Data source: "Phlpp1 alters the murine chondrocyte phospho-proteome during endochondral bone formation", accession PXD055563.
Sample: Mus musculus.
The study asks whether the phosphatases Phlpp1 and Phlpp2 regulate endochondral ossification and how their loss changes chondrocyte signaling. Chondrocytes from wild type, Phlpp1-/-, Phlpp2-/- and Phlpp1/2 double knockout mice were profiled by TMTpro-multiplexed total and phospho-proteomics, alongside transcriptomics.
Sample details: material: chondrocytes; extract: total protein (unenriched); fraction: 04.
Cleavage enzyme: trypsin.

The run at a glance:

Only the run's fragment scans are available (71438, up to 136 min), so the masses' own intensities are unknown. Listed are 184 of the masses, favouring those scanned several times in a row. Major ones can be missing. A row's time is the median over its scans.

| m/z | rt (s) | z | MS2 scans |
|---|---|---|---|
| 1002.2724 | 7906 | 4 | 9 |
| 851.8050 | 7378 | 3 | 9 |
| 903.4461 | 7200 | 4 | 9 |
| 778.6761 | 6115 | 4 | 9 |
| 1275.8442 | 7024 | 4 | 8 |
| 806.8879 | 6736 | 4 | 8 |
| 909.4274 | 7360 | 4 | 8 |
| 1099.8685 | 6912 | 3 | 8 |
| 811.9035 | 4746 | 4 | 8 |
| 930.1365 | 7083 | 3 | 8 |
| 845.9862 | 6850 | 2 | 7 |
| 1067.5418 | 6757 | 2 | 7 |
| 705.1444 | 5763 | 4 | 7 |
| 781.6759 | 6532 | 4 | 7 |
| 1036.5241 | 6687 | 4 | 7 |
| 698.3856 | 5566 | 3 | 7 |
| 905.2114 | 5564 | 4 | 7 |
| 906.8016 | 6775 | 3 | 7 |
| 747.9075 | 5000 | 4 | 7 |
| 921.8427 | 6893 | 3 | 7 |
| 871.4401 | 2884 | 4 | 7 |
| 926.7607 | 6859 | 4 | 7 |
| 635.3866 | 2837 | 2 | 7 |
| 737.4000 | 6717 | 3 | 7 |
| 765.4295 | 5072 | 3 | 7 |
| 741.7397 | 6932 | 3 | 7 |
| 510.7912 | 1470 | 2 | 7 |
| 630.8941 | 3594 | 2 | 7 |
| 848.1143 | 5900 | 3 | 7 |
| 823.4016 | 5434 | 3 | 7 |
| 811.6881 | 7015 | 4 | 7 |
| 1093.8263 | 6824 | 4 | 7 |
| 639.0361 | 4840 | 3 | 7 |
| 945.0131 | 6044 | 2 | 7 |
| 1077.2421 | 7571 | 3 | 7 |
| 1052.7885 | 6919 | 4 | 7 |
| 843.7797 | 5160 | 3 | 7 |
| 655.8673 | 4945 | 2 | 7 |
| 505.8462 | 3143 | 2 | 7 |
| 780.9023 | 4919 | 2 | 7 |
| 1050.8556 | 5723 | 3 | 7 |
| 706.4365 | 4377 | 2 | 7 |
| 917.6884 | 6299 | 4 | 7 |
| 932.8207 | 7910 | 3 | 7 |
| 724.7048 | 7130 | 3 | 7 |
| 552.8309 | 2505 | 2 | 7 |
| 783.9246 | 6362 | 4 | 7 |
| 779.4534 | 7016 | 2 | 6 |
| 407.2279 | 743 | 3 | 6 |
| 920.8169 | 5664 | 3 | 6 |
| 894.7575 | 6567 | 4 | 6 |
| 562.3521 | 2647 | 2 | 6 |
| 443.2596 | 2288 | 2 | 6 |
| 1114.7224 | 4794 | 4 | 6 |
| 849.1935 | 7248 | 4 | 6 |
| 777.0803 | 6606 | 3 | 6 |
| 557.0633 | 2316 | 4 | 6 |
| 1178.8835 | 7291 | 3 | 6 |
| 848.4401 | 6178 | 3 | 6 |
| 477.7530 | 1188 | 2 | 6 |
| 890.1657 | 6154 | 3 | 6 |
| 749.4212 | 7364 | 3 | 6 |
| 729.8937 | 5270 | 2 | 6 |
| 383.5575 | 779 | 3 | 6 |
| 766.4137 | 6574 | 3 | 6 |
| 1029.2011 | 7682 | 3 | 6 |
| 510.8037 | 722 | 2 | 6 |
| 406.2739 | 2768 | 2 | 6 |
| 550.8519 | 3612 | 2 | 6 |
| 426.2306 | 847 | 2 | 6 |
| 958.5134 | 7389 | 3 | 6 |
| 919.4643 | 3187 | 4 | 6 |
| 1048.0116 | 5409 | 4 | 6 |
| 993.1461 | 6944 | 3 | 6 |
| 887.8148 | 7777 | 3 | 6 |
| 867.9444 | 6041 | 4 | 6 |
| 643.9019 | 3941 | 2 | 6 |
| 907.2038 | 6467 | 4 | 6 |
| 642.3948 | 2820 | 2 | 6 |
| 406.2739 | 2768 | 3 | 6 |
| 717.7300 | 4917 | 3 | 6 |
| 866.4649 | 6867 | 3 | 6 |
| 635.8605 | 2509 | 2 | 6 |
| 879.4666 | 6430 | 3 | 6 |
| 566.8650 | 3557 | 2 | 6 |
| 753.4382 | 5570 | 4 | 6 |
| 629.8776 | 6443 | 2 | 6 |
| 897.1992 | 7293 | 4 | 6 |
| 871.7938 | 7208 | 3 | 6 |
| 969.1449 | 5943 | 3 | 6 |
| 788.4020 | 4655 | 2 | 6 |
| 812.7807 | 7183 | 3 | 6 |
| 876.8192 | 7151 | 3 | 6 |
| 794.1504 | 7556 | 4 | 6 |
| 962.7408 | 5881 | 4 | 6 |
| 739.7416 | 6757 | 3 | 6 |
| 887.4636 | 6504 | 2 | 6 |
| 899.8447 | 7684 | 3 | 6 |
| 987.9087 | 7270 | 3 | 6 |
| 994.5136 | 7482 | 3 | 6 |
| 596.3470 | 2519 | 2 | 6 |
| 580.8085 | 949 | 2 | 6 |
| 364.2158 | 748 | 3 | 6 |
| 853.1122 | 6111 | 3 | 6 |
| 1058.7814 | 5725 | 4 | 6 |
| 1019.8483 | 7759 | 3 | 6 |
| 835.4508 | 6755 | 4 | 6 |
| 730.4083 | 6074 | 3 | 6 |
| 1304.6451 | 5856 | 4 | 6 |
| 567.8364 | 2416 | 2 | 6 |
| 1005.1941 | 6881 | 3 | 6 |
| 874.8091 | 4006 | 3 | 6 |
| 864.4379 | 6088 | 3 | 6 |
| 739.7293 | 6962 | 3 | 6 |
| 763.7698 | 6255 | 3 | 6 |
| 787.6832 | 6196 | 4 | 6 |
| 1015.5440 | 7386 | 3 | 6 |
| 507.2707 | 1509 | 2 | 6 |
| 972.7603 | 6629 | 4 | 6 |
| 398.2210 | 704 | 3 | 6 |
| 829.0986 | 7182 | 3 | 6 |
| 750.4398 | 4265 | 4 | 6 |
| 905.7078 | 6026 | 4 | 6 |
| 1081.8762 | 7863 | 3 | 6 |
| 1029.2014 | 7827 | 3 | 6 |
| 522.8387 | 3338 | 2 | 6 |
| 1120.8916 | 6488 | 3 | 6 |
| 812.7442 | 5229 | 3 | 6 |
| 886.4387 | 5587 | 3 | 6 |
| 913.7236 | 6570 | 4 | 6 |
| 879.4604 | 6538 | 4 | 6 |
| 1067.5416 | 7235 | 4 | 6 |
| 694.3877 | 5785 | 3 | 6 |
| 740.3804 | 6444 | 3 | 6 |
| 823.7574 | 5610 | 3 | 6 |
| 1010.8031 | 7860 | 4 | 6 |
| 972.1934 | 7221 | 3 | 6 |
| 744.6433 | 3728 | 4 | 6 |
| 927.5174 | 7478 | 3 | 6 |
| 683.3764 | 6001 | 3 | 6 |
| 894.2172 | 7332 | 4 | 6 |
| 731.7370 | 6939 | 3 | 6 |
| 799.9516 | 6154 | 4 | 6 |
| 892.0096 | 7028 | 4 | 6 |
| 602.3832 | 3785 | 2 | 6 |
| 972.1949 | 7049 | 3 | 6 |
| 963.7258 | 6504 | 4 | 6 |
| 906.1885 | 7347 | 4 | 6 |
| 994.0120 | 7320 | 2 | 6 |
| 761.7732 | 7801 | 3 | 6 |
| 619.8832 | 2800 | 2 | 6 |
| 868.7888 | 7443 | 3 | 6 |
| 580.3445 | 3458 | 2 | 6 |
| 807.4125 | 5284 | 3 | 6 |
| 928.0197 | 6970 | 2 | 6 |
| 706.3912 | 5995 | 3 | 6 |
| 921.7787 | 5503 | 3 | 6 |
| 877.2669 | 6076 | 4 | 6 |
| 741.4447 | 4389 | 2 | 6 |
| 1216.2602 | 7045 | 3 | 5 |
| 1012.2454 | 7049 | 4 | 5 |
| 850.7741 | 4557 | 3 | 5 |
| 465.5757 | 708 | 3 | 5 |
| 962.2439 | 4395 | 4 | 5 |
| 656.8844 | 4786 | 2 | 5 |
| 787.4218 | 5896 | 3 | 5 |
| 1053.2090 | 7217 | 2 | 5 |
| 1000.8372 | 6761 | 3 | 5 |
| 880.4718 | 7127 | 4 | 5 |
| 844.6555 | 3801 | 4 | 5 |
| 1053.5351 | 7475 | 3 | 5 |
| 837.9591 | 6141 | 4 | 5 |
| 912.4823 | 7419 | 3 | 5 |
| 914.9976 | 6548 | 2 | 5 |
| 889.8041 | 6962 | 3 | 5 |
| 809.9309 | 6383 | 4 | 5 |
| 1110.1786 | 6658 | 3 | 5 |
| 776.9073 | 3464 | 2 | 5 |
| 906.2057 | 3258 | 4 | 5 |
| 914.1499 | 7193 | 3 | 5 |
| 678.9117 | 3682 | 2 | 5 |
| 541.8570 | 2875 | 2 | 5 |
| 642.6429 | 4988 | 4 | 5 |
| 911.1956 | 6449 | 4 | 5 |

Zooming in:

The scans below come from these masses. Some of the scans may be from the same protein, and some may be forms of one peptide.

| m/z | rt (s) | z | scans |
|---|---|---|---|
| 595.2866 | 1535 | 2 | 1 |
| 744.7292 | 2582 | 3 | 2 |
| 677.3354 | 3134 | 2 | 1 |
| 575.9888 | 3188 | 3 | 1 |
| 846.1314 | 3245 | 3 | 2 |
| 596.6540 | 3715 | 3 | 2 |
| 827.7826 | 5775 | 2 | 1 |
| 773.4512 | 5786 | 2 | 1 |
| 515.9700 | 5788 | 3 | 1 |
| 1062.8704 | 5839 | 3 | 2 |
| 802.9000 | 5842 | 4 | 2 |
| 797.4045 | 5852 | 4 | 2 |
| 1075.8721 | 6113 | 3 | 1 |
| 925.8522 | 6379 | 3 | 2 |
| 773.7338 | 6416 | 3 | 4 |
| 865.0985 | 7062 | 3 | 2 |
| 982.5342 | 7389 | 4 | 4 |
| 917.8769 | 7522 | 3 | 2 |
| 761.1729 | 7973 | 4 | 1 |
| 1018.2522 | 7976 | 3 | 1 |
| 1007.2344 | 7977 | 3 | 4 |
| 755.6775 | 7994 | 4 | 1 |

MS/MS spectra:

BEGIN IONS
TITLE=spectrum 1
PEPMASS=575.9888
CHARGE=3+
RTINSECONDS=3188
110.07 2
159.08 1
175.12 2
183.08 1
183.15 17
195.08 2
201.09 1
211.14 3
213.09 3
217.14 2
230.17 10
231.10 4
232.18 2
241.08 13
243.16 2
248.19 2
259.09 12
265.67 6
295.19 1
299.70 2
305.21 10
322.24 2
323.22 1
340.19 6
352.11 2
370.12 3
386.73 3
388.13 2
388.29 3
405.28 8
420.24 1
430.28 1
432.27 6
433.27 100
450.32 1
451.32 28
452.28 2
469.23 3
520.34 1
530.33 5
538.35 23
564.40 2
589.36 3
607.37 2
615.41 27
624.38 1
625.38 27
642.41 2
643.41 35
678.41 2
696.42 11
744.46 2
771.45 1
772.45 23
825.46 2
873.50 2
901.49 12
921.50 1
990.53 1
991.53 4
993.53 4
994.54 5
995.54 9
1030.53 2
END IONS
What each peak is:
  451.32 y1+
  538.35 y2+
  625.38 y3+
  696.42 y4+
  825.46 y5+
  433.27 b1+
  530.33 b2+
  643.41 b3+
  772.45 b4+
  901.49 b5+
  1030.53 b6+
  520.34 y2-H2O+
  607.37 y3-H2O+
  678.41 y4-H2O+
  405.28 a1+
  615.41 a3+
  744.46 a4+
  873.50 a5+
  159.08 AS internal
  183.08 EA-H2O internal
  183.15 PI-CO internal
  201.09 EA internal
  211.14 PI internal
  231.10 EE-CO internal
  241.08 EE-H2O internal
  259.09 EE internal
  340.19 PIE internal
  370.12 EEE-H2O internal
  388.13 EEE internal
  469.23 PIEE internal
  305.21 whole tag
Putative peptide: (+304.21)-QPIEEEASSK(+304.21)
Chance of being right: 99%
Source protein: Splicing factor 3A subunit 1 (Sf3a1, Q8K4Z5)

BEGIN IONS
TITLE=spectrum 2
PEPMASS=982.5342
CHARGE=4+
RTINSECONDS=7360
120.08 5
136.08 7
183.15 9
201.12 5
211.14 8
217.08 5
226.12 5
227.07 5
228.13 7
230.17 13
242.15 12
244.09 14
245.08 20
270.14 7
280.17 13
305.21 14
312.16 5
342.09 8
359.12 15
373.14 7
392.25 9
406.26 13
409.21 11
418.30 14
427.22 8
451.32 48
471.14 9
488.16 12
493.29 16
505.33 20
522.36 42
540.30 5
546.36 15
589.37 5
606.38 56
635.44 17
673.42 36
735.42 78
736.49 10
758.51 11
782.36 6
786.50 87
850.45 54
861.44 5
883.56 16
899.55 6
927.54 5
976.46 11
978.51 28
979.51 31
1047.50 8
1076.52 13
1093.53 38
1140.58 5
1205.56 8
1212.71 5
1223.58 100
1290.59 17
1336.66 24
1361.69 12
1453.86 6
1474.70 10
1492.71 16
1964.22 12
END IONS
What each peak is:
  451.32 y1+
  522.36 y2+
  635.44 y3+
  736.49 y4+
  899.55 y5+
  1140.58 y18++
  392.25 b1+
  505.33 b2+
  673.42 b4+
  786.50 b5+
  883.56 b6+
  1212.71 b9+
  1453.86 b11+
  758.51 a5+
  427.22 PLSE internal
  540.30 PLSEL internal
  136.08 imm(Y)
  305.21 whole tag
Putative peptide: (+304.21)-SLPALPLSELQPPPPLTEEDAQDVDAYTLAK(+304.21)
Chance of being right: 90%
Source protein: Cell division cycle protein 23 homolog (Cdc23, Q8BGZ4)

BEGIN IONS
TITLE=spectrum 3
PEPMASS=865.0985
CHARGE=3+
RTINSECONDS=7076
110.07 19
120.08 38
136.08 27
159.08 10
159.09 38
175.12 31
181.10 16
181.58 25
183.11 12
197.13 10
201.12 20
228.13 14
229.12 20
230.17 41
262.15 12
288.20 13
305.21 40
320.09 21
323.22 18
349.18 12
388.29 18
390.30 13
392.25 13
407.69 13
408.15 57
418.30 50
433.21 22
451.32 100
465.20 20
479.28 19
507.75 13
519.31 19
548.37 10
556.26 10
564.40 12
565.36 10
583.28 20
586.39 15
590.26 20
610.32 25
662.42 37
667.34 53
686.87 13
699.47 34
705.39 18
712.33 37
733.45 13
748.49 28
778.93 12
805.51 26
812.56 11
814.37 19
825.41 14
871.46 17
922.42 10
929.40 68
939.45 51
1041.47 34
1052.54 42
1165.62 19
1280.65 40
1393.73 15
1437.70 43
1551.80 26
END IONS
What each peak is:
  175.12 y1+
  262.15 y2+
  349.18 y3+
  583.28 y5+
  712.33 y6+
  825.41 y7+
  939.45 y8+
  1052.54 y9+
  1165.62 y10+
  1280.65 y11+
  1393.73 y12+
  1551.80 y14+
  392.25 b1+
  479.28 b2+
  610.32 b3+
  667.34 b4+
  814.37 b5+
  929.40 b6+
  922.42 y8-NH3+
  320.09 GM(+15.99)D internal
  120.08 imm(F)
  305.21 whole tag
Putative peptide: (+304.21)-SSMGM(+15.99)DISAIDLINIESFSSR
Chance of being right: 99%
Source protein: Nucleolar protein 56 (Nop56, Q9D6Z1)

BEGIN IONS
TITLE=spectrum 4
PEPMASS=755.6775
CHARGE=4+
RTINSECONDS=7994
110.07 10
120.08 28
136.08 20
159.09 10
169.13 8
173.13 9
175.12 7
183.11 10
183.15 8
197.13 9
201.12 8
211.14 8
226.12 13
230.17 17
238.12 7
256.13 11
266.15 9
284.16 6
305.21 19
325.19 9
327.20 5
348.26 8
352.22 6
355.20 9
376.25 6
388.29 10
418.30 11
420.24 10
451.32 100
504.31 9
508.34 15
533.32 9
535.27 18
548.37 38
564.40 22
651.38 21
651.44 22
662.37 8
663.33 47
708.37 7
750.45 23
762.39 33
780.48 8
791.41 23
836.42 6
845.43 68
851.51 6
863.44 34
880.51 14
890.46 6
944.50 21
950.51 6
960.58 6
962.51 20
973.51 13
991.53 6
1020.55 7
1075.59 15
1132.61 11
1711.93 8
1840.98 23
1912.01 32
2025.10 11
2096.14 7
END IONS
What each peak is:
  451.32 y1+
  508.34 y2+
  533.32 b2+
  662.37 b3+
  791.41 b4+
  991.53 b6+
  973.51 b6-H2O+
  305.21 whole tag
Putative peptide: (+304.21)-EVEEISLLLPQVEEC(+57.02)VLNLGK(+304.21)
Chance of being right: 90%
Source protein: Nucleolar protein 56 (Nop56, Q9D6Z1)
Likely also present: (+304.21)-DDQVTVIGAGVTLHEALAAAESLK(+304.21), charge 4, m/z 754.93; its peaks: b2+ 535.27, y2+ 564.40, y3+ 651.44, b3+ 663.33, b4+ 762.39, y4+ 780.48, y5+ 851.51, b5+ 863.44, b6+ 962.51, b7+ 1075.59, b8+ 1132.61

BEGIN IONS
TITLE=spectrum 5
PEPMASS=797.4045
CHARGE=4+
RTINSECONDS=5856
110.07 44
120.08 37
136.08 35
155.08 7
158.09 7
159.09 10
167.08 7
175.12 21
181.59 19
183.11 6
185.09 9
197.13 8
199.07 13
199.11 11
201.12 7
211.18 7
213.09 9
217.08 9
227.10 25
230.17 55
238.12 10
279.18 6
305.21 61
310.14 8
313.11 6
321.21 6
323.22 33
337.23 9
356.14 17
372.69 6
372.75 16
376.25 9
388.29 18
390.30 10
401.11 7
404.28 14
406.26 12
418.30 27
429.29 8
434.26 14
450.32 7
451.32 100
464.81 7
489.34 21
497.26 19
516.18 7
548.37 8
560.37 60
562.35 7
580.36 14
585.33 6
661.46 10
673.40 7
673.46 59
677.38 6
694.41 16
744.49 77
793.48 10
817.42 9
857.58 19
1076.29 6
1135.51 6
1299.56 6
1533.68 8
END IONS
What each peak is:
  451.32 y1+
  580.36 y2+
  694.41 y3+
  793.48 y4+
  418.30 b1+
  489.34 b2+
  560.37 b3+
  673.46 b4+
  744.49 b5+
  857.58 b6+
  562.35 y2-H2O+
  677.38 y3-NH3+
  390.30 a1+
  356.14 PEE internal
  516.18 PEEC(+57.02) internal
  305.21 whole tag
Putative peptide: (+304.21)-LAALALASSENSSTPEEC(+57.02)EEVNEK(+304.21)
Chance of being right: 90%
Source protein: Nucleolar protein 56 (Nop56, Q9D6Z1)

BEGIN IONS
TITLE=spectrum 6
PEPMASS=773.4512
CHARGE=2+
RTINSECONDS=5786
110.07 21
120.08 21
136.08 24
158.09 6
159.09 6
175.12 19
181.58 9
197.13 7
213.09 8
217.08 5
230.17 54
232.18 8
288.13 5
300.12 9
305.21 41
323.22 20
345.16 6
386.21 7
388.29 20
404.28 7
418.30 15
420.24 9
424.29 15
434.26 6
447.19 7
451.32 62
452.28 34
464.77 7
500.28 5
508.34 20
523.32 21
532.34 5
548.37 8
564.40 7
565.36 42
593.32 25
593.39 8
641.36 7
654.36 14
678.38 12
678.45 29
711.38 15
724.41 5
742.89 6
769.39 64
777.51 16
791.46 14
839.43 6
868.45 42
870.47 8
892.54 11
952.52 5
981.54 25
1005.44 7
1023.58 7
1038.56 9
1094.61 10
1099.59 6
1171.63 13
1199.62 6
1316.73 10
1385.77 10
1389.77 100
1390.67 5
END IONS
What each peak is:
  451.32 y1+
  508.34 y2+
  565.36 y3+
  678.45 y4+
  777.51 y5+
  892.54 y6+
  1023.58 y7+
  1094.61 y8+
  452.28 b1+
  523.32 b2+
  654.36 b3+
  769.39 b4+
  868.45 b5+
  981.54 b6+
  1038.56 b7+
  424.29 a1+
  120.08 imm(F)
  305.21 whole tag
Putative peptide: (+304.21)-FAMDVIGGK(+304.21)
Chance of being right: 99%
Source protein: Tyrosine-protein phosphatase non-receptor type 23 (Ptpn23, Q6PB44)

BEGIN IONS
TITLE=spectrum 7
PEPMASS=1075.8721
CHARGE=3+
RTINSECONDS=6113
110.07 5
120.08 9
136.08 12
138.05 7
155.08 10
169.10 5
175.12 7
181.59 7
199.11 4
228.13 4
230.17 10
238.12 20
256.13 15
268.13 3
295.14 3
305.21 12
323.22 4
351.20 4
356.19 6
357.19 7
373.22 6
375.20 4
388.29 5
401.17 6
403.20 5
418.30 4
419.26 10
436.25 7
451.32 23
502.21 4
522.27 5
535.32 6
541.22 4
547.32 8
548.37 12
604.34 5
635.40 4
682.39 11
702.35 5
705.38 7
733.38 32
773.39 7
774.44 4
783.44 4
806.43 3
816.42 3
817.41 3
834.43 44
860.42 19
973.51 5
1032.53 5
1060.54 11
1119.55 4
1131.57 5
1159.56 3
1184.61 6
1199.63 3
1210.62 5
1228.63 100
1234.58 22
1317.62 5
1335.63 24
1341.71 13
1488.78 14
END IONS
What each peak is:
  175.12 y1+
  373.22 y3+
  702.35 y6+
  773.39 y7+
  860.42 y8+
  973.51 y9+
  1060.54 y10+
  1131.57 y11+
  1228.63 y12+
  1341.71 y13+
  1488.78 y14+
  419.26 b1+
  547.32 b2+
  604.34 b3+
  733.38 b4+
  834.43 b5+
  1032.53 b7+
  1119.55 b8+
  1234.58 b9+
  1335.63 b10+
  356.19 y3-NH3+
  1210.62 y12-H2O+
  816.42 b5-H2O+
  817.41 b5-NH3+
  1317.62 b10-H2O+
  705.38 a4+
  806.43 a5+
  155.08 PG internal
  169.10 PA internal
  199.11 TP internal
  238.12 TPG-H2O internal
  256.13 TPG internal
  295.14 FF internal
  401.17 PTSD internal
  403.20 PGTF internal
  502.21 PTSDT internal
  120.08 imm(F)
  305.21 whole tag
Putative peptide: (+304.21)-NQGETPTSDTPGTFFLPASLSANNTPTR
Chance of being right: 99%
Source protein: Cell division cycle protein 23 homolog (Cdc23, Q8BGZ4)

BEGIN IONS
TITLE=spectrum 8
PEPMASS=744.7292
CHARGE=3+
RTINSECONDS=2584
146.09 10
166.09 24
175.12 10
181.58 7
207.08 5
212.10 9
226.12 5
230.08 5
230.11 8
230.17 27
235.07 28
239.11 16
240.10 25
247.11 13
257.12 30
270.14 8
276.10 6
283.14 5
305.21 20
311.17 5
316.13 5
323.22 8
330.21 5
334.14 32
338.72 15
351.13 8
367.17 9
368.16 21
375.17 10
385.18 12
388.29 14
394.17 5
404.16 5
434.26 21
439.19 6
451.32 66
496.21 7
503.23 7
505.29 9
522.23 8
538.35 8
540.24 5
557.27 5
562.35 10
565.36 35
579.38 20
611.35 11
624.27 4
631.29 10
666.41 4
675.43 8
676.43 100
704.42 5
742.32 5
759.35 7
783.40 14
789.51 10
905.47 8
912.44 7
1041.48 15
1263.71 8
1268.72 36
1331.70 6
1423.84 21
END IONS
What each peak is:
  451.32 y1+
  579.38 y2+
  676.43 y3+
  338.72 y3++
  789.51 y4+
  247.11 b2+
  375.17 b3+
  503.23 b4+
  631.29 b5+
  759.35 b6+
  562.35 y2-NH3+
  330.21 y3-NH3++
  311.17 b3-CH4SO+
  742.32 b6-NH3+
  1041.48 b9-H2O+
  385.18 QQQ internal
  404.16 M(+15.99)QQ internal
  305.21 whole tag
Putative peptide: VM(+15.99)QQQQQATQQQLPQK(+304.21)
Chance of being right: 99%
Source protein: Splicing factor 3A subunit 1 (Sf3a1, Q8K4Z5)

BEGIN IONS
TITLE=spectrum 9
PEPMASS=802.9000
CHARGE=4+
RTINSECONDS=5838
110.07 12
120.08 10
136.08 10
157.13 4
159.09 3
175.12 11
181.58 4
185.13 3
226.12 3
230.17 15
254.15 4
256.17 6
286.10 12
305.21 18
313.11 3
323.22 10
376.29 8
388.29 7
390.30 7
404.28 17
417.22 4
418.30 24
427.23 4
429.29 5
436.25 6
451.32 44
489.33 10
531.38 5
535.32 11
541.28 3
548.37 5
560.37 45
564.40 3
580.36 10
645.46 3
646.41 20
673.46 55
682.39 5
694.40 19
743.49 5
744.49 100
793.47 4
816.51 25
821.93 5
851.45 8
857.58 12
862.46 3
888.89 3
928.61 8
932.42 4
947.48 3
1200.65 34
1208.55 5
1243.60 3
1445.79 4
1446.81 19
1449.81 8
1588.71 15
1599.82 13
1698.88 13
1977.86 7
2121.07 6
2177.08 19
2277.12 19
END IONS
Compared with scan 5, the neutral mass is about 21.98 Da heavier. The peaks in common include scan 5's b3+, b4+, b5+, b6+, y1+, y2+, y3+ and y4+.
What each peak is:
  451.32 y1+
  580.36 y2+
  694.40 y3+
  793.47 y4+
  1588.71 y10+
  888.89 y12++
  932.42 y13++
  1977.86 y14+
  418.30 b1+
  489.33 b2+
  560.37 b3+
  673.46 b4+
  744.49 b5+
  857.58 b6+
  928.61 b7+
  390.30 a1+
  645.46 a4+
  157.13 AL-CO internal
  185.13 AL internal
  256.17 AAL internal
  305.21 whole tag
Putative peptide: (+304.21)-LAALALASSENSSTPEEC(+57.02)EEVNEK(+304.21) plus a sodium ion in place of a proton (+21.982 Da), site not determined
Chance of being right: 90%
Source protein: Nucleolar protein 56 (Nop56, Q9D6Z1)

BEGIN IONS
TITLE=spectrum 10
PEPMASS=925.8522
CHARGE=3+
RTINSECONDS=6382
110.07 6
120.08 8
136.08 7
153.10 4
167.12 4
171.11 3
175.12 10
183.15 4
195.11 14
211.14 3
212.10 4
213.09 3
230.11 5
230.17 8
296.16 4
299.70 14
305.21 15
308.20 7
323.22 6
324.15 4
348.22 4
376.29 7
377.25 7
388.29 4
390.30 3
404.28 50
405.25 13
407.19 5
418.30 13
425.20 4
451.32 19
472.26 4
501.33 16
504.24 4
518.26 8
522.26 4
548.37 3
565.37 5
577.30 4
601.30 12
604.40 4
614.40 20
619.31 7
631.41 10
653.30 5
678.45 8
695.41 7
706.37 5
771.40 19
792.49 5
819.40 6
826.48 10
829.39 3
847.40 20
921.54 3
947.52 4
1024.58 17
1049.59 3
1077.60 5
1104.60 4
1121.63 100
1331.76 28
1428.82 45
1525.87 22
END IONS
What each peak is:
  175.12 y1+
  614.40 y5+
  826.48 y7+
  1024.58 y9+
  1121.63 y10+
  1331.76 y12+
  1428.82 y13+
  1525.87 y14+
  404.28 b1+
  501.33 b2+
  792.49 b5+
  921.54 b6+
  1104.60 y10-NH3+
  376.29 a1+
  167.12 PP-CO internal
  183.15 PL-CO internal
  195.11 PP internal
  211.14 PL internal
  213.09 PD internal
  296.16 PPT internal
  308.20 PPL internal
  324.15 PPE internal
  405.25 PPPL internal
  425.20 PPET internal
  518.26 PPPPE internal
  522.26 PPPET internal
  619.31 PPPPET internal
  653.30 PPETPM internal
  305.21 whole tag
Putative peptide: (+304.21)-VPPPPETPMPPPLPPTPDQVIVR
Chance of being right: 99%
Source protein: Splicing factor 3A subunit 1 (Sf3a1, Q8K4Z5)

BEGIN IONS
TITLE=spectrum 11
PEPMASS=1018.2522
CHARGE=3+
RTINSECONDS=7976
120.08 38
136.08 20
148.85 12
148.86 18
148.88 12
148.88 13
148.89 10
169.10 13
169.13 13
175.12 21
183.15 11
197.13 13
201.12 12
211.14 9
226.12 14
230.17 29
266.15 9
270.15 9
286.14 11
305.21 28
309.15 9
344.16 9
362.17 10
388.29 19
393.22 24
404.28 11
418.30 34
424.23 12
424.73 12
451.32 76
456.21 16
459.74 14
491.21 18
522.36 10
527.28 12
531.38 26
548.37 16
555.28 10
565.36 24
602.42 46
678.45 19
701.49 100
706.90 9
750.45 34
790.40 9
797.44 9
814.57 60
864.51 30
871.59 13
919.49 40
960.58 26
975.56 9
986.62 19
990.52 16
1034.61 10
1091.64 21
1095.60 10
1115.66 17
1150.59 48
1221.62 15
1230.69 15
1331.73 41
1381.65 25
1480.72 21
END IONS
What each peak is:
  451.32 y1+
  565.36 y2+
  678.45 y3+
  864.51 y5+
  1034.61 y7+
  1091.64 y8+
  418.30 b1+
  531.38 b2+
  602.42 b3+
  701.49 b4+
  814.57 b5+
  871.59 b6+
  986.62 b7+
  1115.66 b8+
  1230.69 b9+
  1331.73 b10+
  201.12 TV internal
  120.08 imm(F)
  305.21 whole tag
Putative peptide: (+304.21)-LIAVIGDEDTVTGFLLGGIGELNK(+304.21)
Chance of being right: 99%
Source protein: V-type proton ATPase subunit F (Atp6v1f, Q9D1K2)

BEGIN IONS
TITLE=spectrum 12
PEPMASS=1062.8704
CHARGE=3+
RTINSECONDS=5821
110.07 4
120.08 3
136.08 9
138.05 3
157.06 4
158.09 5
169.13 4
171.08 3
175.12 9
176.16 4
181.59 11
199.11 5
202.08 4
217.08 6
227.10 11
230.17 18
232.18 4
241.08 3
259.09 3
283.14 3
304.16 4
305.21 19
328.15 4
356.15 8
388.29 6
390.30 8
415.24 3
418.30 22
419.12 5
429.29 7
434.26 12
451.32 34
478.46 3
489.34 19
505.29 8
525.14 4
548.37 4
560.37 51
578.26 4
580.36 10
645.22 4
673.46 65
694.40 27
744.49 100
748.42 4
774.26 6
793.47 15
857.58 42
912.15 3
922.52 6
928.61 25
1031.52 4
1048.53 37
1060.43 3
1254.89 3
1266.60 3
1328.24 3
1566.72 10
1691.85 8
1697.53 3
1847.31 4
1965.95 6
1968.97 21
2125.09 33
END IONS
The same neutral mass as scan 5, in a different charge state. Shared peaks include that scan's b3+, b4+, b5+, b6+, y1+, y2+, y3+ and y4+.
What each peak is:
  451.32 y1+
  580.36 y2+
  694.40 y3+
  793.47 y4+
  922.52 y5+
  1566.72 y10+
  418.30 b1+
  489.34 b2+
  560.37 b3+
  673.46 b4+
  744.49 b5+
  857.58 b6+
  928.61 b7+
  390.30 a1+
  199.11 TP internal
  202.08 NS internal
  217.08 SE internal
  227.10 PE internal
  241.08 EE-H2O internal
  259.09 EE internal
  328.15 TPE internal
  356.15 PEE internal
  419.12 EEC(+57.02) internal
  645.22 PEEC(+57.02)E internal
  774.26 PEEC(+57.02)EE internal
  305.21 whole tag
Putative peptide: (+304.21)-LAALALASSENSSTPEEC(+57.02)EEVNEK(+304.21)
Chance of being right: 99%
Source protein: Nucleolar protein 56 (Nop56, Q9D6Z1)

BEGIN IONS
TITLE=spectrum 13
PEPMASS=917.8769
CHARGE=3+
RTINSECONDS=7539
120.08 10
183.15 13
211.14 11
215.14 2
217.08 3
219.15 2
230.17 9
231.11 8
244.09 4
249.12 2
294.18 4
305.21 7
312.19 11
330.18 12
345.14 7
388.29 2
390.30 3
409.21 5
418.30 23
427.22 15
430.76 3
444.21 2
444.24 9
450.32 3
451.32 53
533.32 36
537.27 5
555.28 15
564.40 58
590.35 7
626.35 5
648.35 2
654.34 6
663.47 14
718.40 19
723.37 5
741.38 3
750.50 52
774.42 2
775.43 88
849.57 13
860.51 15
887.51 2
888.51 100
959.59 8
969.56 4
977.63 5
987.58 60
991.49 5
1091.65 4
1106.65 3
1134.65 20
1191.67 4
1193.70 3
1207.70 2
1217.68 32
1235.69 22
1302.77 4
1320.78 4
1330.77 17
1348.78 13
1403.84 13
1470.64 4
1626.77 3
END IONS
What each peak is:
  451.32 y1+
  564.40 y2+
  663.47 y3+
  750.50 y4+
  849.57 y5+
  977.63 y6+
  1193.70 y8+
  1403.84 y10+
  418.30 b1+
  533.32 b2+
  590.35 b3+
  718.40 b4+
  775.43 b5+
  888.51 b6+
  987.58 b7+
  1134.65 b8+
  1235.69 b9+
  1348.78 b10+
  969.56 b7-H2O+
  1217.68 b9-H2O+
  1330.77 b10-H2O+
  390.30 a1+
  860.51 a6+
  959.59 a7+
  1106.65 a8+
  1207.70 a9+
  1320.78 a10+
  183.15 LP-CO internal
  211.14 LP internal
  215.14 TL internal
  217.08 TD internal
  231.11 FT-H2O internal
  244.09 DQ internal
  249.12 FT internal
  294.18 TLP-H2O internal
  312.19 TLP internal
  345.14 TDQ internal
  427.22 PLTD internal
  444.21 TDQV internal
  555.28 PLTDQ internal
  654.34 PLTDQV internal
  120.08 imm(F)
  305.21 whole tag
Putative peptide: (+304.21)-LN(+0.98)GQGLVFTLPLTDQVSVIK(+304.21)
Chance of being right: 99%
Source protein: Splicing factor 3A subunit 1 (Sf3a1, Q8K4Z5)

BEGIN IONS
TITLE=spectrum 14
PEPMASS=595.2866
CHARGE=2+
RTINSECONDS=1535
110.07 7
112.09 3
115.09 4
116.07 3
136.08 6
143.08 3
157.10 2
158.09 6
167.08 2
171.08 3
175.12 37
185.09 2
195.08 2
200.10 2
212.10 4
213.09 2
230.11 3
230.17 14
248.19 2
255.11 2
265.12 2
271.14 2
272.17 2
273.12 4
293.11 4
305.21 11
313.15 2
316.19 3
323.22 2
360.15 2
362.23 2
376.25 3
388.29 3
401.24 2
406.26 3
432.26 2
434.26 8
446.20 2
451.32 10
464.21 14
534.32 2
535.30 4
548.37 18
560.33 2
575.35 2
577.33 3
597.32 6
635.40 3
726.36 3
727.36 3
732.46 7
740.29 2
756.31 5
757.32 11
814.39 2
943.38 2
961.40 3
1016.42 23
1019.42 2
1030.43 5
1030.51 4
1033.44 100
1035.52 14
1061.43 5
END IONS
What each peak is:
  175.12 y1+
  464.21 y4+
  756.31 y6+
  434.26 b1+
  597.32 b2+
  726.36 b3+
  158.09 y1-NH3+
  273.12 y2-NH3+
  360.15 y3-NH3+
  446.20 y4-H2O+
  406.26 a1+
  112.09 imm(R-NH3)
  136.08 imm(Y)
  305.21 whole tag
Putative peptide: (+304.21)-EYESSDR
Chance of being right: 85%
Source protein: Protein-glutamine gamma-glutamyltransferase K (Tgm1, Q9JLF6)

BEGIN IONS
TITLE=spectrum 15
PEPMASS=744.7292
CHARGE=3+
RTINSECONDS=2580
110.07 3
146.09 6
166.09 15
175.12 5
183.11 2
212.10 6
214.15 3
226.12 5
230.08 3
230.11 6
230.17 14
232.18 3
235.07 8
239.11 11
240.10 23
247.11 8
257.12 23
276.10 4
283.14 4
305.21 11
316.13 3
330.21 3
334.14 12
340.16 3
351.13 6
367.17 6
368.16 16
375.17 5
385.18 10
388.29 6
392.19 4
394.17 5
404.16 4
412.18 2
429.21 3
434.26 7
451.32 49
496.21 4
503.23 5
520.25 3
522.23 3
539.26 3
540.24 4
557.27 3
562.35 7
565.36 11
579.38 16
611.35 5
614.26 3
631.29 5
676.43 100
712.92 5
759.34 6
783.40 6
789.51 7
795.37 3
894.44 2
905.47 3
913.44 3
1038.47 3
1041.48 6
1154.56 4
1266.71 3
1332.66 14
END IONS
Same precursor as scan 8 and at about the same time. The peaks in common include that scan's b3+, b4+, b5+, b6+, y1+, y2+, y3+ and y4+.
What each peak is:
  451.32 y1+
  579.38 y2+
  676.43 y3+
  789.51 y4+
  247.11 b2+
  375.17 b3+
  503.23 b4+
  631.29 b5+
  759.34 b6+
  562.35 y2-NH3+
  330.21 y3-NH3++
  183.11 b2-CH4SO+
  614.26 b5-NH3+
  894.44 b8-CH4SO+
  1041.48 b9-H2O+
  212.10 TQ-H2O internal
  226.12 PQ internal
  230.11 TQ internal
  257.12 QQ internal
  276.10 M(+15.99)Q internal
  385.18 QQQ internal
  404.16 M(+15.99)QQ internal
  429.21 QQAT internal
  305.21 whole tag
Putative peptide: VM(+15.99)QQQQQATQQQLPQK(+304.21)
Chance of being right: 99%
Source protein: Splicing factor 3A subunit 1 (Sf3a1, Q8K4Z5)

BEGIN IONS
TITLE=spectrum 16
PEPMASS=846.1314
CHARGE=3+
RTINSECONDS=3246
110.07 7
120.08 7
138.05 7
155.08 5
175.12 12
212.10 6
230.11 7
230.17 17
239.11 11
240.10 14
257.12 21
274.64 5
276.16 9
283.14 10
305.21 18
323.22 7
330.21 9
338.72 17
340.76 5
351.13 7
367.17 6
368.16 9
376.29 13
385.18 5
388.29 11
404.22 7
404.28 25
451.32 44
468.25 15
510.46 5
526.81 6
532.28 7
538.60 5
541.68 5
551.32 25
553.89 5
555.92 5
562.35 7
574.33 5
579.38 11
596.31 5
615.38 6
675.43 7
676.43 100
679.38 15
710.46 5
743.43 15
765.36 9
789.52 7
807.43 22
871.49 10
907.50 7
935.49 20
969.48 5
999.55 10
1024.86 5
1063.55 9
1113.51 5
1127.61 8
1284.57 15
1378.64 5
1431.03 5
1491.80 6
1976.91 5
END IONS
Compared with scan 8, this peptide measures about 304.21 Da heavier. Recurring here: scan 8's y1+, y2+, y3+, y3++ and y4+. Shifted by that mass: that scan's b2+ to 551.32, b3+ to 679.38, b4+ to 807.43, b5+ to 935.49, b6+ to 1063.55.
What each peak is:
  451.32 y1+
  579.38 y2+
  676.43 y3+
  338.72 y3++
  789.52 y4+
  404.28 b1+
  551.32 b2+
  679.38 b3+
  807.43 b4+
  935.49 b5+
  1063.55 b6+
  562.35 y2-NH3+
  330.21 y3-NH3++
  615.38 b3-CH4SO+
  743.43 b4-CH4SO+
  871.49 b5-CH4SO+
  999.55 b6-CH4SO+
  1127.61 b7-CH4SO+
  376.29 a1+
  907.50 a5+
  212.10 TQ-H2O internal
  230.11 TQ internal
  257.12 QQ internal
  385.18 QQQ internal
  305.21 whole tag
Putative peptide: (+304.21)-VM(+15.99)QQQQQATQQQLPQK(+304.21)
Chance of being right: 99%
Source protein: Splicing factor 3A subunit 1 (Sf3a1, Q8K4Z5)

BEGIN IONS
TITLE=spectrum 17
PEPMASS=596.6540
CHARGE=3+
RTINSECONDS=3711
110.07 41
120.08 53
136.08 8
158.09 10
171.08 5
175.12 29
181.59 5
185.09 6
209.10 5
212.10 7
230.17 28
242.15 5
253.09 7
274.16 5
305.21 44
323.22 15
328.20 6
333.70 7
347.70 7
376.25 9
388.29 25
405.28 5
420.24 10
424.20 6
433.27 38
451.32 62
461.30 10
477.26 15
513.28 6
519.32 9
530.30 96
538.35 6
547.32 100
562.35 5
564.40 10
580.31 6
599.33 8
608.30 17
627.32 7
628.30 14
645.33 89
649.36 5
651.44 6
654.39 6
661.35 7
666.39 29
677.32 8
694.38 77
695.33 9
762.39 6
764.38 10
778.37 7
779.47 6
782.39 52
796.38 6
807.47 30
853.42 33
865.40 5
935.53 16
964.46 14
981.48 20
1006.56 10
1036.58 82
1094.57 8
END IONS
What each peak is:
  175.12 y1+
  530.30 y5+
  645.33 y6+
  782.39 y7+
  853.42 y8+
  981.48 y9+
  1094.57 y10+
  433.27 b1+
  547.32 b2+
  694.38 b3+
  807.47 b4+
  935.53 b5+
  1006.56 b6+
  158.09 y1-NH3+
  328.20 y3-NH3+
  513.28 y5-NH3+
  628.30 y6-NH3+
  964.46 y9-NH3+
  405.28 a1+
  519.32 a2+
  666.39 a3+
  779.47 a4+
  209.10 AH internal
  242.15 LQ internal
  253.09 HN(+0.98) internal
  110.07 imm(H)
  120.08 imm(F)
  305.21 whole tag
Putative peptide: (+304.21)-QNFLQAHN(+0.98)GQGLR
Chance of being right: 99%
Source protein: Tyrosine-protein phosphatase non-receptor type 23 (Ptpn23, Q6PB44)

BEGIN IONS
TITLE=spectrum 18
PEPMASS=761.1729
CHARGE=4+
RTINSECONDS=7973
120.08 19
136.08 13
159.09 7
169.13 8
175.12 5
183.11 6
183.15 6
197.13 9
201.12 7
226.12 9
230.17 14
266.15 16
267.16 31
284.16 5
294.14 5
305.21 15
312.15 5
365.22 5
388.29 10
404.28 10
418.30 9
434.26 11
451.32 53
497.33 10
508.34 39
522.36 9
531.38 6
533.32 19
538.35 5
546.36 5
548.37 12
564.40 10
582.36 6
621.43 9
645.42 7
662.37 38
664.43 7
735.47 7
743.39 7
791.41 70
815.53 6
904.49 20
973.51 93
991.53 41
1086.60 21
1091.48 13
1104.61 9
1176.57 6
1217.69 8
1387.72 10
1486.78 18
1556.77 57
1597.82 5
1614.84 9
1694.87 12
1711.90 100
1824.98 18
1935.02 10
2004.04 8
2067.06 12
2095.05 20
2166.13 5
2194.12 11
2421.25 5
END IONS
Against scan 4, the neutral mass is about 21.98 Da heavier. Recurring here: that scan's b2+, b3+, b4+, b6+, y1+ and y2+.
What each peak is:
  451.32 y1+
  508.34 y2+
  621.43 y3+
  735.47 y4+
  1387.72 y9+
  1486.78 y10+
  1614.84 y11+
  1711.90 y12+
  1824.98 y13+
  434.26 b1+
  533.32 b2+
  662.37 b3+
  791.41 b4+
  904.49 b5+
  991.53 b6+
  1104.61 b7+
  1217.69 b8+
  1935.02 b14+
  2095.05 b15+
  2194.12 b16+
  2421.25 b18+
  1597.82 y11-NH3+
  1694.87 y12-NH3+
  973.51 b6-H2O+
  1086.60 b7-H2O+
  2067.06 a15+
  2166.13 a16+
  183.11 IS-H2O internal
  201.12 IS internal
  226.12 PQ internal
  305.21 whole tag
Putative peptide: (+304.21)-EVEEISLLLPQVEEC(+57.02)VLNLGK(+304.21) with a sodium ion in place of a proton (+21.982 Da); the site is not settled
Chance of being right: 90%
Source protein: Nucleolar protein 56 (Nop56, Q9D6Z1)

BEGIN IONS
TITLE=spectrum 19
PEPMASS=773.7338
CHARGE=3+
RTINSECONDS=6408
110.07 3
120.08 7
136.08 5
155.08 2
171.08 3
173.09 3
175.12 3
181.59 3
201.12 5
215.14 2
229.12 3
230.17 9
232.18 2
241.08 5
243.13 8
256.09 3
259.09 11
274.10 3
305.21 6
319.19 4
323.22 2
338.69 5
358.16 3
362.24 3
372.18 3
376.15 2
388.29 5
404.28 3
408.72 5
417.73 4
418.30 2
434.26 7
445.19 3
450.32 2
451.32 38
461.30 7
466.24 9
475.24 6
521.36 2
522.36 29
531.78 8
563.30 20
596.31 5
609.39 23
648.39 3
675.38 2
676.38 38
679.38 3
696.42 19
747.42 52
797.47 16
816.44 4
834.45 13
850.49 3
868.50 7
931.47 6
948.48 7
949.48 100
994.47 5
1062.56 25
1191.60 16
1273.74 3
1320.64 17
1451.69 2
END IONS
What each peak is:
  451.32 y1+
  522.36 y2+
  609.39 y3+
  696.42 y4+
  797.47 y5+
  868.50 y6+
  434.26 b1+
  563.30 b2+
  676.38 b3+
  747.42 b4+
  834.45 b5+
  949.48 b6+
  1062.56 b7+
  1191.60 b8+
  1320.64 b9+
  1451.69 b10+
  850.49 y6-H2O+
  816.44 b5-H2O+
  931.47 b6-H2O+
  648.39 a3+
  155.08 AT-H2O internal
  173.09 AT internal
  201.12 DL-CO internal
  215.14 EL-CO internal
  229.12 DL internal
  241.08 EE-H2O internal
  243.13 EL internal
  256.09 ASD-H2O internal
  259.09 EE internal
  274.10 ASD internal
  358.16 DLE internal
  372.18 LEE internal
  445.19 SDLE internal
  305.21 whole tag
Putative peptide: (+304.21)-EELASDLEEMATSSAK(+304.21)
Chance of being right: 99%
Source protein: Nucleolar protein 56 (Nop56, Q9D6Z1)

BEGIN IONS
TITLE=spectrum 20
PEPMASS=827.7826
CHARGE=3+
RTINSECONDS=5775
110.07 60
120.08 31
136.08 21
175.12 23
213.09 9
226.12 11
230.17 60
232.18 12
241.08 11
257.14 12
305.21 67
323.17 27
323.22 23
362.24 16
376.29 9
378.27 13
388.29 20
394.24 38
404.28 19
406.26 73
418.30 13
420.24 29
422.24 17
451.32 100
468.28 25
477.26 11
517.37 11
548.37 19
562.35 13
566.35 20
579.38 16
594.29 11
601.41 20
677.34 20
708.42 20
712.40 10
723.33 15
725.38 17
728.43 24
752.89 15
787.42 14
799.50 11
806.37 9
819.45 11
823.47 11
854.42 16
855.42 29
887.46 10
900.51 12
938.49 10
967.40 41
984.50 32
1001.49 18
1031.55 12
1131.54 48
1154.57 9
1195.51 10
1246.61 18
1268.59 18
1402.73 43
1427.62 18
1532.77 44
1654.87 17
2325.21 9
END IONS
What each peak is:
  451.32 y1+
  579.38 y2+
  708.42 y3+
  1031.55 y14++
  420.24 b1+
  1532.77 b10+
  887.46 b12++
  562.35 y2-NH3+
  819.45 y4-NH3+
  787.42 b4-NH3+
  900.51 b5-NH3+
  305.21 whole tag
Putative peptide: (+304.21)-DIRDLLEEDELQEQK(+304.21)
Chance of being right: 90%
Source protein: Tyrosine-protein phosphatase non-receptor type 23 (Ptpn23, Q6PB44)

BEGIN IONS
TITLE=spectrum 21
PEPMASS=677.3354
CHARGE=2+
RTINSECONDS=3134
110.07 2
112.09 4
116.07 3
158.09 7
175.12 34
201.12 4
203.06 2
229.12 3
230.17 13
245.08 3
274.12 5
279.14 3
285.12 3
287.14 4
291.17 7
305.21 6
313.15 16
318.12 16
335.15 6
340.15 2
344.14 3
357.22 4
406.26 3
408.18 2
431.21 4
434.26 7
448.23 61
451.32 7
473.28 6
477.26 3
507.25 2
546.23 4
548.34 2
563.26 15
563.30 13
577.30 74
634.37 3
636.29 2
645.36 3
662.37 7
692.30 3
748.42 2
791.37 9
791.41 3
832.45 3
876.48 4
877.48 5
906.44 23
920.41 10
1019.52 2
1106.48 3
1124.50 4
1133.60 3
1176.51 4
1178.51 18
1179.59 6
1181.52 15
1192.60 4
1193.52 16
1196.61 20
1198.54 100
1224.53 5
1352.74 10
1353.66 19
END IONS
What each peak is:
  175.12 y1+
  335.15 y2+
  448.23 y3+
  563.26 y4+
  692.30 y5+
  791.37 y6+
  920.41 y7+
  434.26 b1+
  563.30 b2+
  662.37 b3+
  791.41 b4+
  906.44 b5+
  1019.52 b6+
  158.09 y1-NH3+
  318.12 y2-NH3+
  431.21 y3-NH3+
  546.23 y4-NH3+
  406.26 a1+
  634.37 a3+
  1353.66 precursor+
  344.14 VED internal
  112.09 imm(R-NH3)
  305.21 whole tag
Putative peptide: (+304.21)-EEVEDLC(+57.02)R
Chance of being right: 99%
Source protein: Delta-1-pyrroline-5-carboxylate synthase (Aldh18a1, Q9Z110)

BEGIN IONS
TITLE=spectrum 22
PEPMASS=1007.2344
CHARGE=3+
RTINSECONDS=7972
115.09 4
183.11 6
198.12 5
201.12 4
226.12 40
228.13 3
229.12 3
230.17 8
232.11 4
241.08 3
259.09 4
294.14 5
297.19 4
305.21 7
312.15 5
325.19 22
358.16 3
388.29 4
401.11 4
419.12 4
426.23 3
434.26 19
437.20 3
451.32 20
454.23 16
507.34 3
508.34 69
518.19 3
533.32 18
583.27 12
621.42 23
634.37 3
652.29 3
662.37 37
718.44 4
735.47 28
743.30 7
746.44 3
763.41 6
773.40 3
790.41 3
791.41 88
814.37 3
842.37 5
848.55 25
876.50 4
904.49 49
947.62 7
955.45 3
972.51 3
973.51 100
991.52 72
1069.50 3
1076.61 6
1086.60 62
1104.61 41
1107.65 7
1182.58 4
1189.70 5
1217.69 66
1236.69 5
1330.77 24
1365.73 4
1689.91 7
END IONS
The same neutral mass as scan 4, at another charge and at about the same time. The peaks in common include that scan's b2+, b3+, b4+, b6+, y1+ and y2+.
What each peak is:
  451.32 y1+
  508.34 y2+
  621.42 y3+
  735.47 y4+
  848.55 y5+
  947.62 y6+
  1107.65 y7+
  1236.69 y8+
  1365.73 y9+
  1689.91 y12+
  434.26 b1+
  533.32 b2+
  662.37 b3+
  791.41 b4+
  904.49 b5+
  991.52 b6+
  1104.61 b7+
  1217.69 b8+
  1330.77 b9+
  718.44 y4-NH3+
  773.40 b4-H2O+
  973.51 b6-H2O+
  1086.60 b7-H2O+
  634.37 a3+
  763.41 a4+
  876.50 a5+
  1076.61 a7+
  1189.70 a8+
  183.11 IS-H2O internal
  198.12 PQ-CO internal
  201.12 IS internal
  226.12 PQ internal
  228.13 QV internal
  229.12 VE internal
  241.08 EE-H2O internal
  259.09 EE internal
  325.19 PQV internal
  358.16 VEE internal
  401.11 EEC(+57.02)-H2O internal
  419.12 EEC(+57.02) internal
  454.23 PQVE internal
  518.19 VEEC(+57.02) internal
  583.27 PQVEE internal
  743.30 PQVEEC(+57.02) internal
  305.21 whole tag
Putative peptide: (+304.21)-EVEEISLLLPQVEEC(+57.02)VLNLGK(+304.21)
Chance of being right: 99%
Source protein: Nucleolar protein 56 (Nop56, Q9D6Z1)

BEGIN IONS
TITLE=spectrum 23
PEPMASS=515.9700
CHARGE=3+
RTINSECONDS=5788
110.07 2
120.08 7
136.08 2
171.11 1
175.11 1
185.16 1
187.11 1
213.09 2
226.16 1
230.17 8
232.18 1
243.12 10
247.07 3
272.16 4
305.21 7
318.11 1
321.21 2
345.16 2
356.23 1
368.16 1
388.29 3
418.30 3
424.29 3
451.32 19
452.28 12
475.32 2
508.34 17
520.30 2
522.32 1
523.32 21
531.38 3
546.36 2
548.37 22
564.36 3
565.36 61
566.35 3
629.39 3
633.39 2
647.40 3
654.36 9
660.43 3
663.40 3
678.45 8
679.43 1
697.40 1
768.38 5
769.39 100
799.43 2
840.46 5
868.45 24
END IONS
Same neutral mass as scan 6, at another charge and at about the same time. The peaks in common include that scan's b2+, b3+, b4+, b5+, y1+, y2+, y3+ and y4+.
What each peak is:
  451.32 y1+
  226.16 y1++
  508.34 y2+
  565.36 y3+
  678.45 y4+
  452.28 b1+
  523.32 b2+
  654.36 b3+
  769.39 b4+
  868.45 b5+
  424.29 a1+
  840.46 a5+
  171.11 IG internal
  247.07 MD internal
  318.11 AMD internal
  120.08 imm(F)
  305.21 whole tag
Putative peptide: (+304.21)-FAMDVIGGK(+304.21)
Chance of being right: 99%
Source protein: Tyrosine-protein phosphatase non-receptor type 23 (Ptpn23, Q6PB44)

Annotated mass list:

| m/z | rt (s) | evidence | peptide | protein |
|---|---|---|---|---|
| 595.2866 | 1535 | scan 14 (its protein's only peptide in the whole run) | (+304.21)-EYESSDR | Tgm1 (rests on one peptide) |
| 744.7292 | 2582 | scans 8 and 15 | VM(+15.99)QQQQQATQQQLPQK(+304.21) | Sf3a1 |
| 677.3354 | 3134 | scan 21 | (+304.21)-EEVEDLC(+57.02)R | Aldh18a1 |
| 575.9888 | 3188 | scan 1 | (+304.21)-QPIEEEASSK(+304.21) | Sf3a1 |
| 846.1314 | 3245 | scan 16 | (+304.21)-VM(+15.99)QQQQQATQQQLPQK(+304.21) | Sf3a1 |
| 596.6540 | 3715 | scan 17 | (+304.21)-QNFLQAHN(+0.98)GQGLR | Ptpn23 |
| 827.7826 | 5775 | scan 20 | (+304.21)-DIRDLLEEDELQEQK(+304.21) | Ptpn23 |
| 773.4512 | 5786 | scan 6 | (+304.21)-FAMDVIGGK(+304.21) | Ptpn23 |
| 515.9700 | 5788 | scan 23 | (+304.21)-FAMDVIGGK(+304.21) | Ptpn23 |
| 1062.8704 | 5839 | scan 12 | (+304.21)-LAALALASSENSSTPEEC(+57.02)EEVNEK(+304.21) | Nop56 |
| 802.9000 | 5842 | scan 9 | (+304.21)-LAALALASSENSSTPEEC(+57.02)EEVNEK(+304.21), carrying a sodium ion in place of a proton (+21.982 Da) at an undetermined site | Nop56 |
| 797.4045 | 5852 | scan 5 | (+304.21)-LAALALASSENSSTPEEC(+57.02)EEVNEK(+304.21) | Nop56 |
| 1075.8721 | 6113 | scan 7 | (+304.21)-NQGETPTSDTPGTFFLPASLSANNTPTR | Cdc23 |
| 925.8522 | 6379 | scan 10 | (+304.21)-VPPPPETPMPPPLPPTPDQVIVR | Sf3a1 |
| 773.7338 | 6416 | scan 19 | (+304.21)-EELASDLEEMATSSAK(+304.21) | Nop56 |
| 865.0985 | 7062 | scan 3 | (+304.21)-SSMGM(+15.99)DISAIDLINIESFSSR | Nop56 |
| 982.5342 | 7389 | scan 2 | (+304.21)-SLPALPLSELQPPPPLTEEDAQDVDAYTLAK(+304.21) | Cdc23 |
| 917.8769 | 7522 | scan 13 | (+304.21)-LN(+0.98)GQGLVFTLPLTDQVSVIK(+304.21) | Sf3a1 |
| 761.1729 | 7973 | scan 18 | (+304.21)-EVEEISLLLPQVEEC(+57.02)VLNLGK(+304.21) + a sodium ion in place of a proton (+21.982 Da) (site open) | Nop56 |
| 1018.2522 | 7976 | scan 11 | (+304.21)-LIAVIGDEDTVTGFLLGGIGELNK(+304.21) | Atp6v1f |
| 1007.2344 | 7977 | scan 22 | (+304.21)-EVEEISLLLPQVEEC(+57.02)VLNLGK(+304.21) | Nop56 |
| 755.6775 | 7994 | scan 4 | (+304.21)-EVEEISLLLPQVEEC(+57.02)VLNLGK(+304.21) | Nop56 |

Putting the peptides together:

- Scans 1, 8, 10, 13, 15 and 16: 4 peptides of Splicing factor 3A subunit 1 (Sf3a1, Q8K4Z5). These scans cover residues 21-30, 116-131, 366-388 and 720-739 of its 791 residues.
- Scans 2 and 7: 2 peptides of Cell division cycle protein 23 homolog (Cdc23, Q8BGZ4). These scans cover residues 61-91 and 558-585 of its 597 residues.
- Scans 3, 4, 5, 9, 12, 18, 19 and 22: 4 peptides of Nucleolar protein 56 (Nop56, Q9D6Z1). These scans cover residues 21-41, 250-270, 454-477 and 509-524 of its 580 residues.
- Scans 6, 17, 20 and 23: 3 peptides of Tyrosine-protein phosphatase non-receptor type 23 (Ptpn23, Q6PB44). These scans cover residues 300-308, 458-472 and 1659-1671 of its 1692 residues.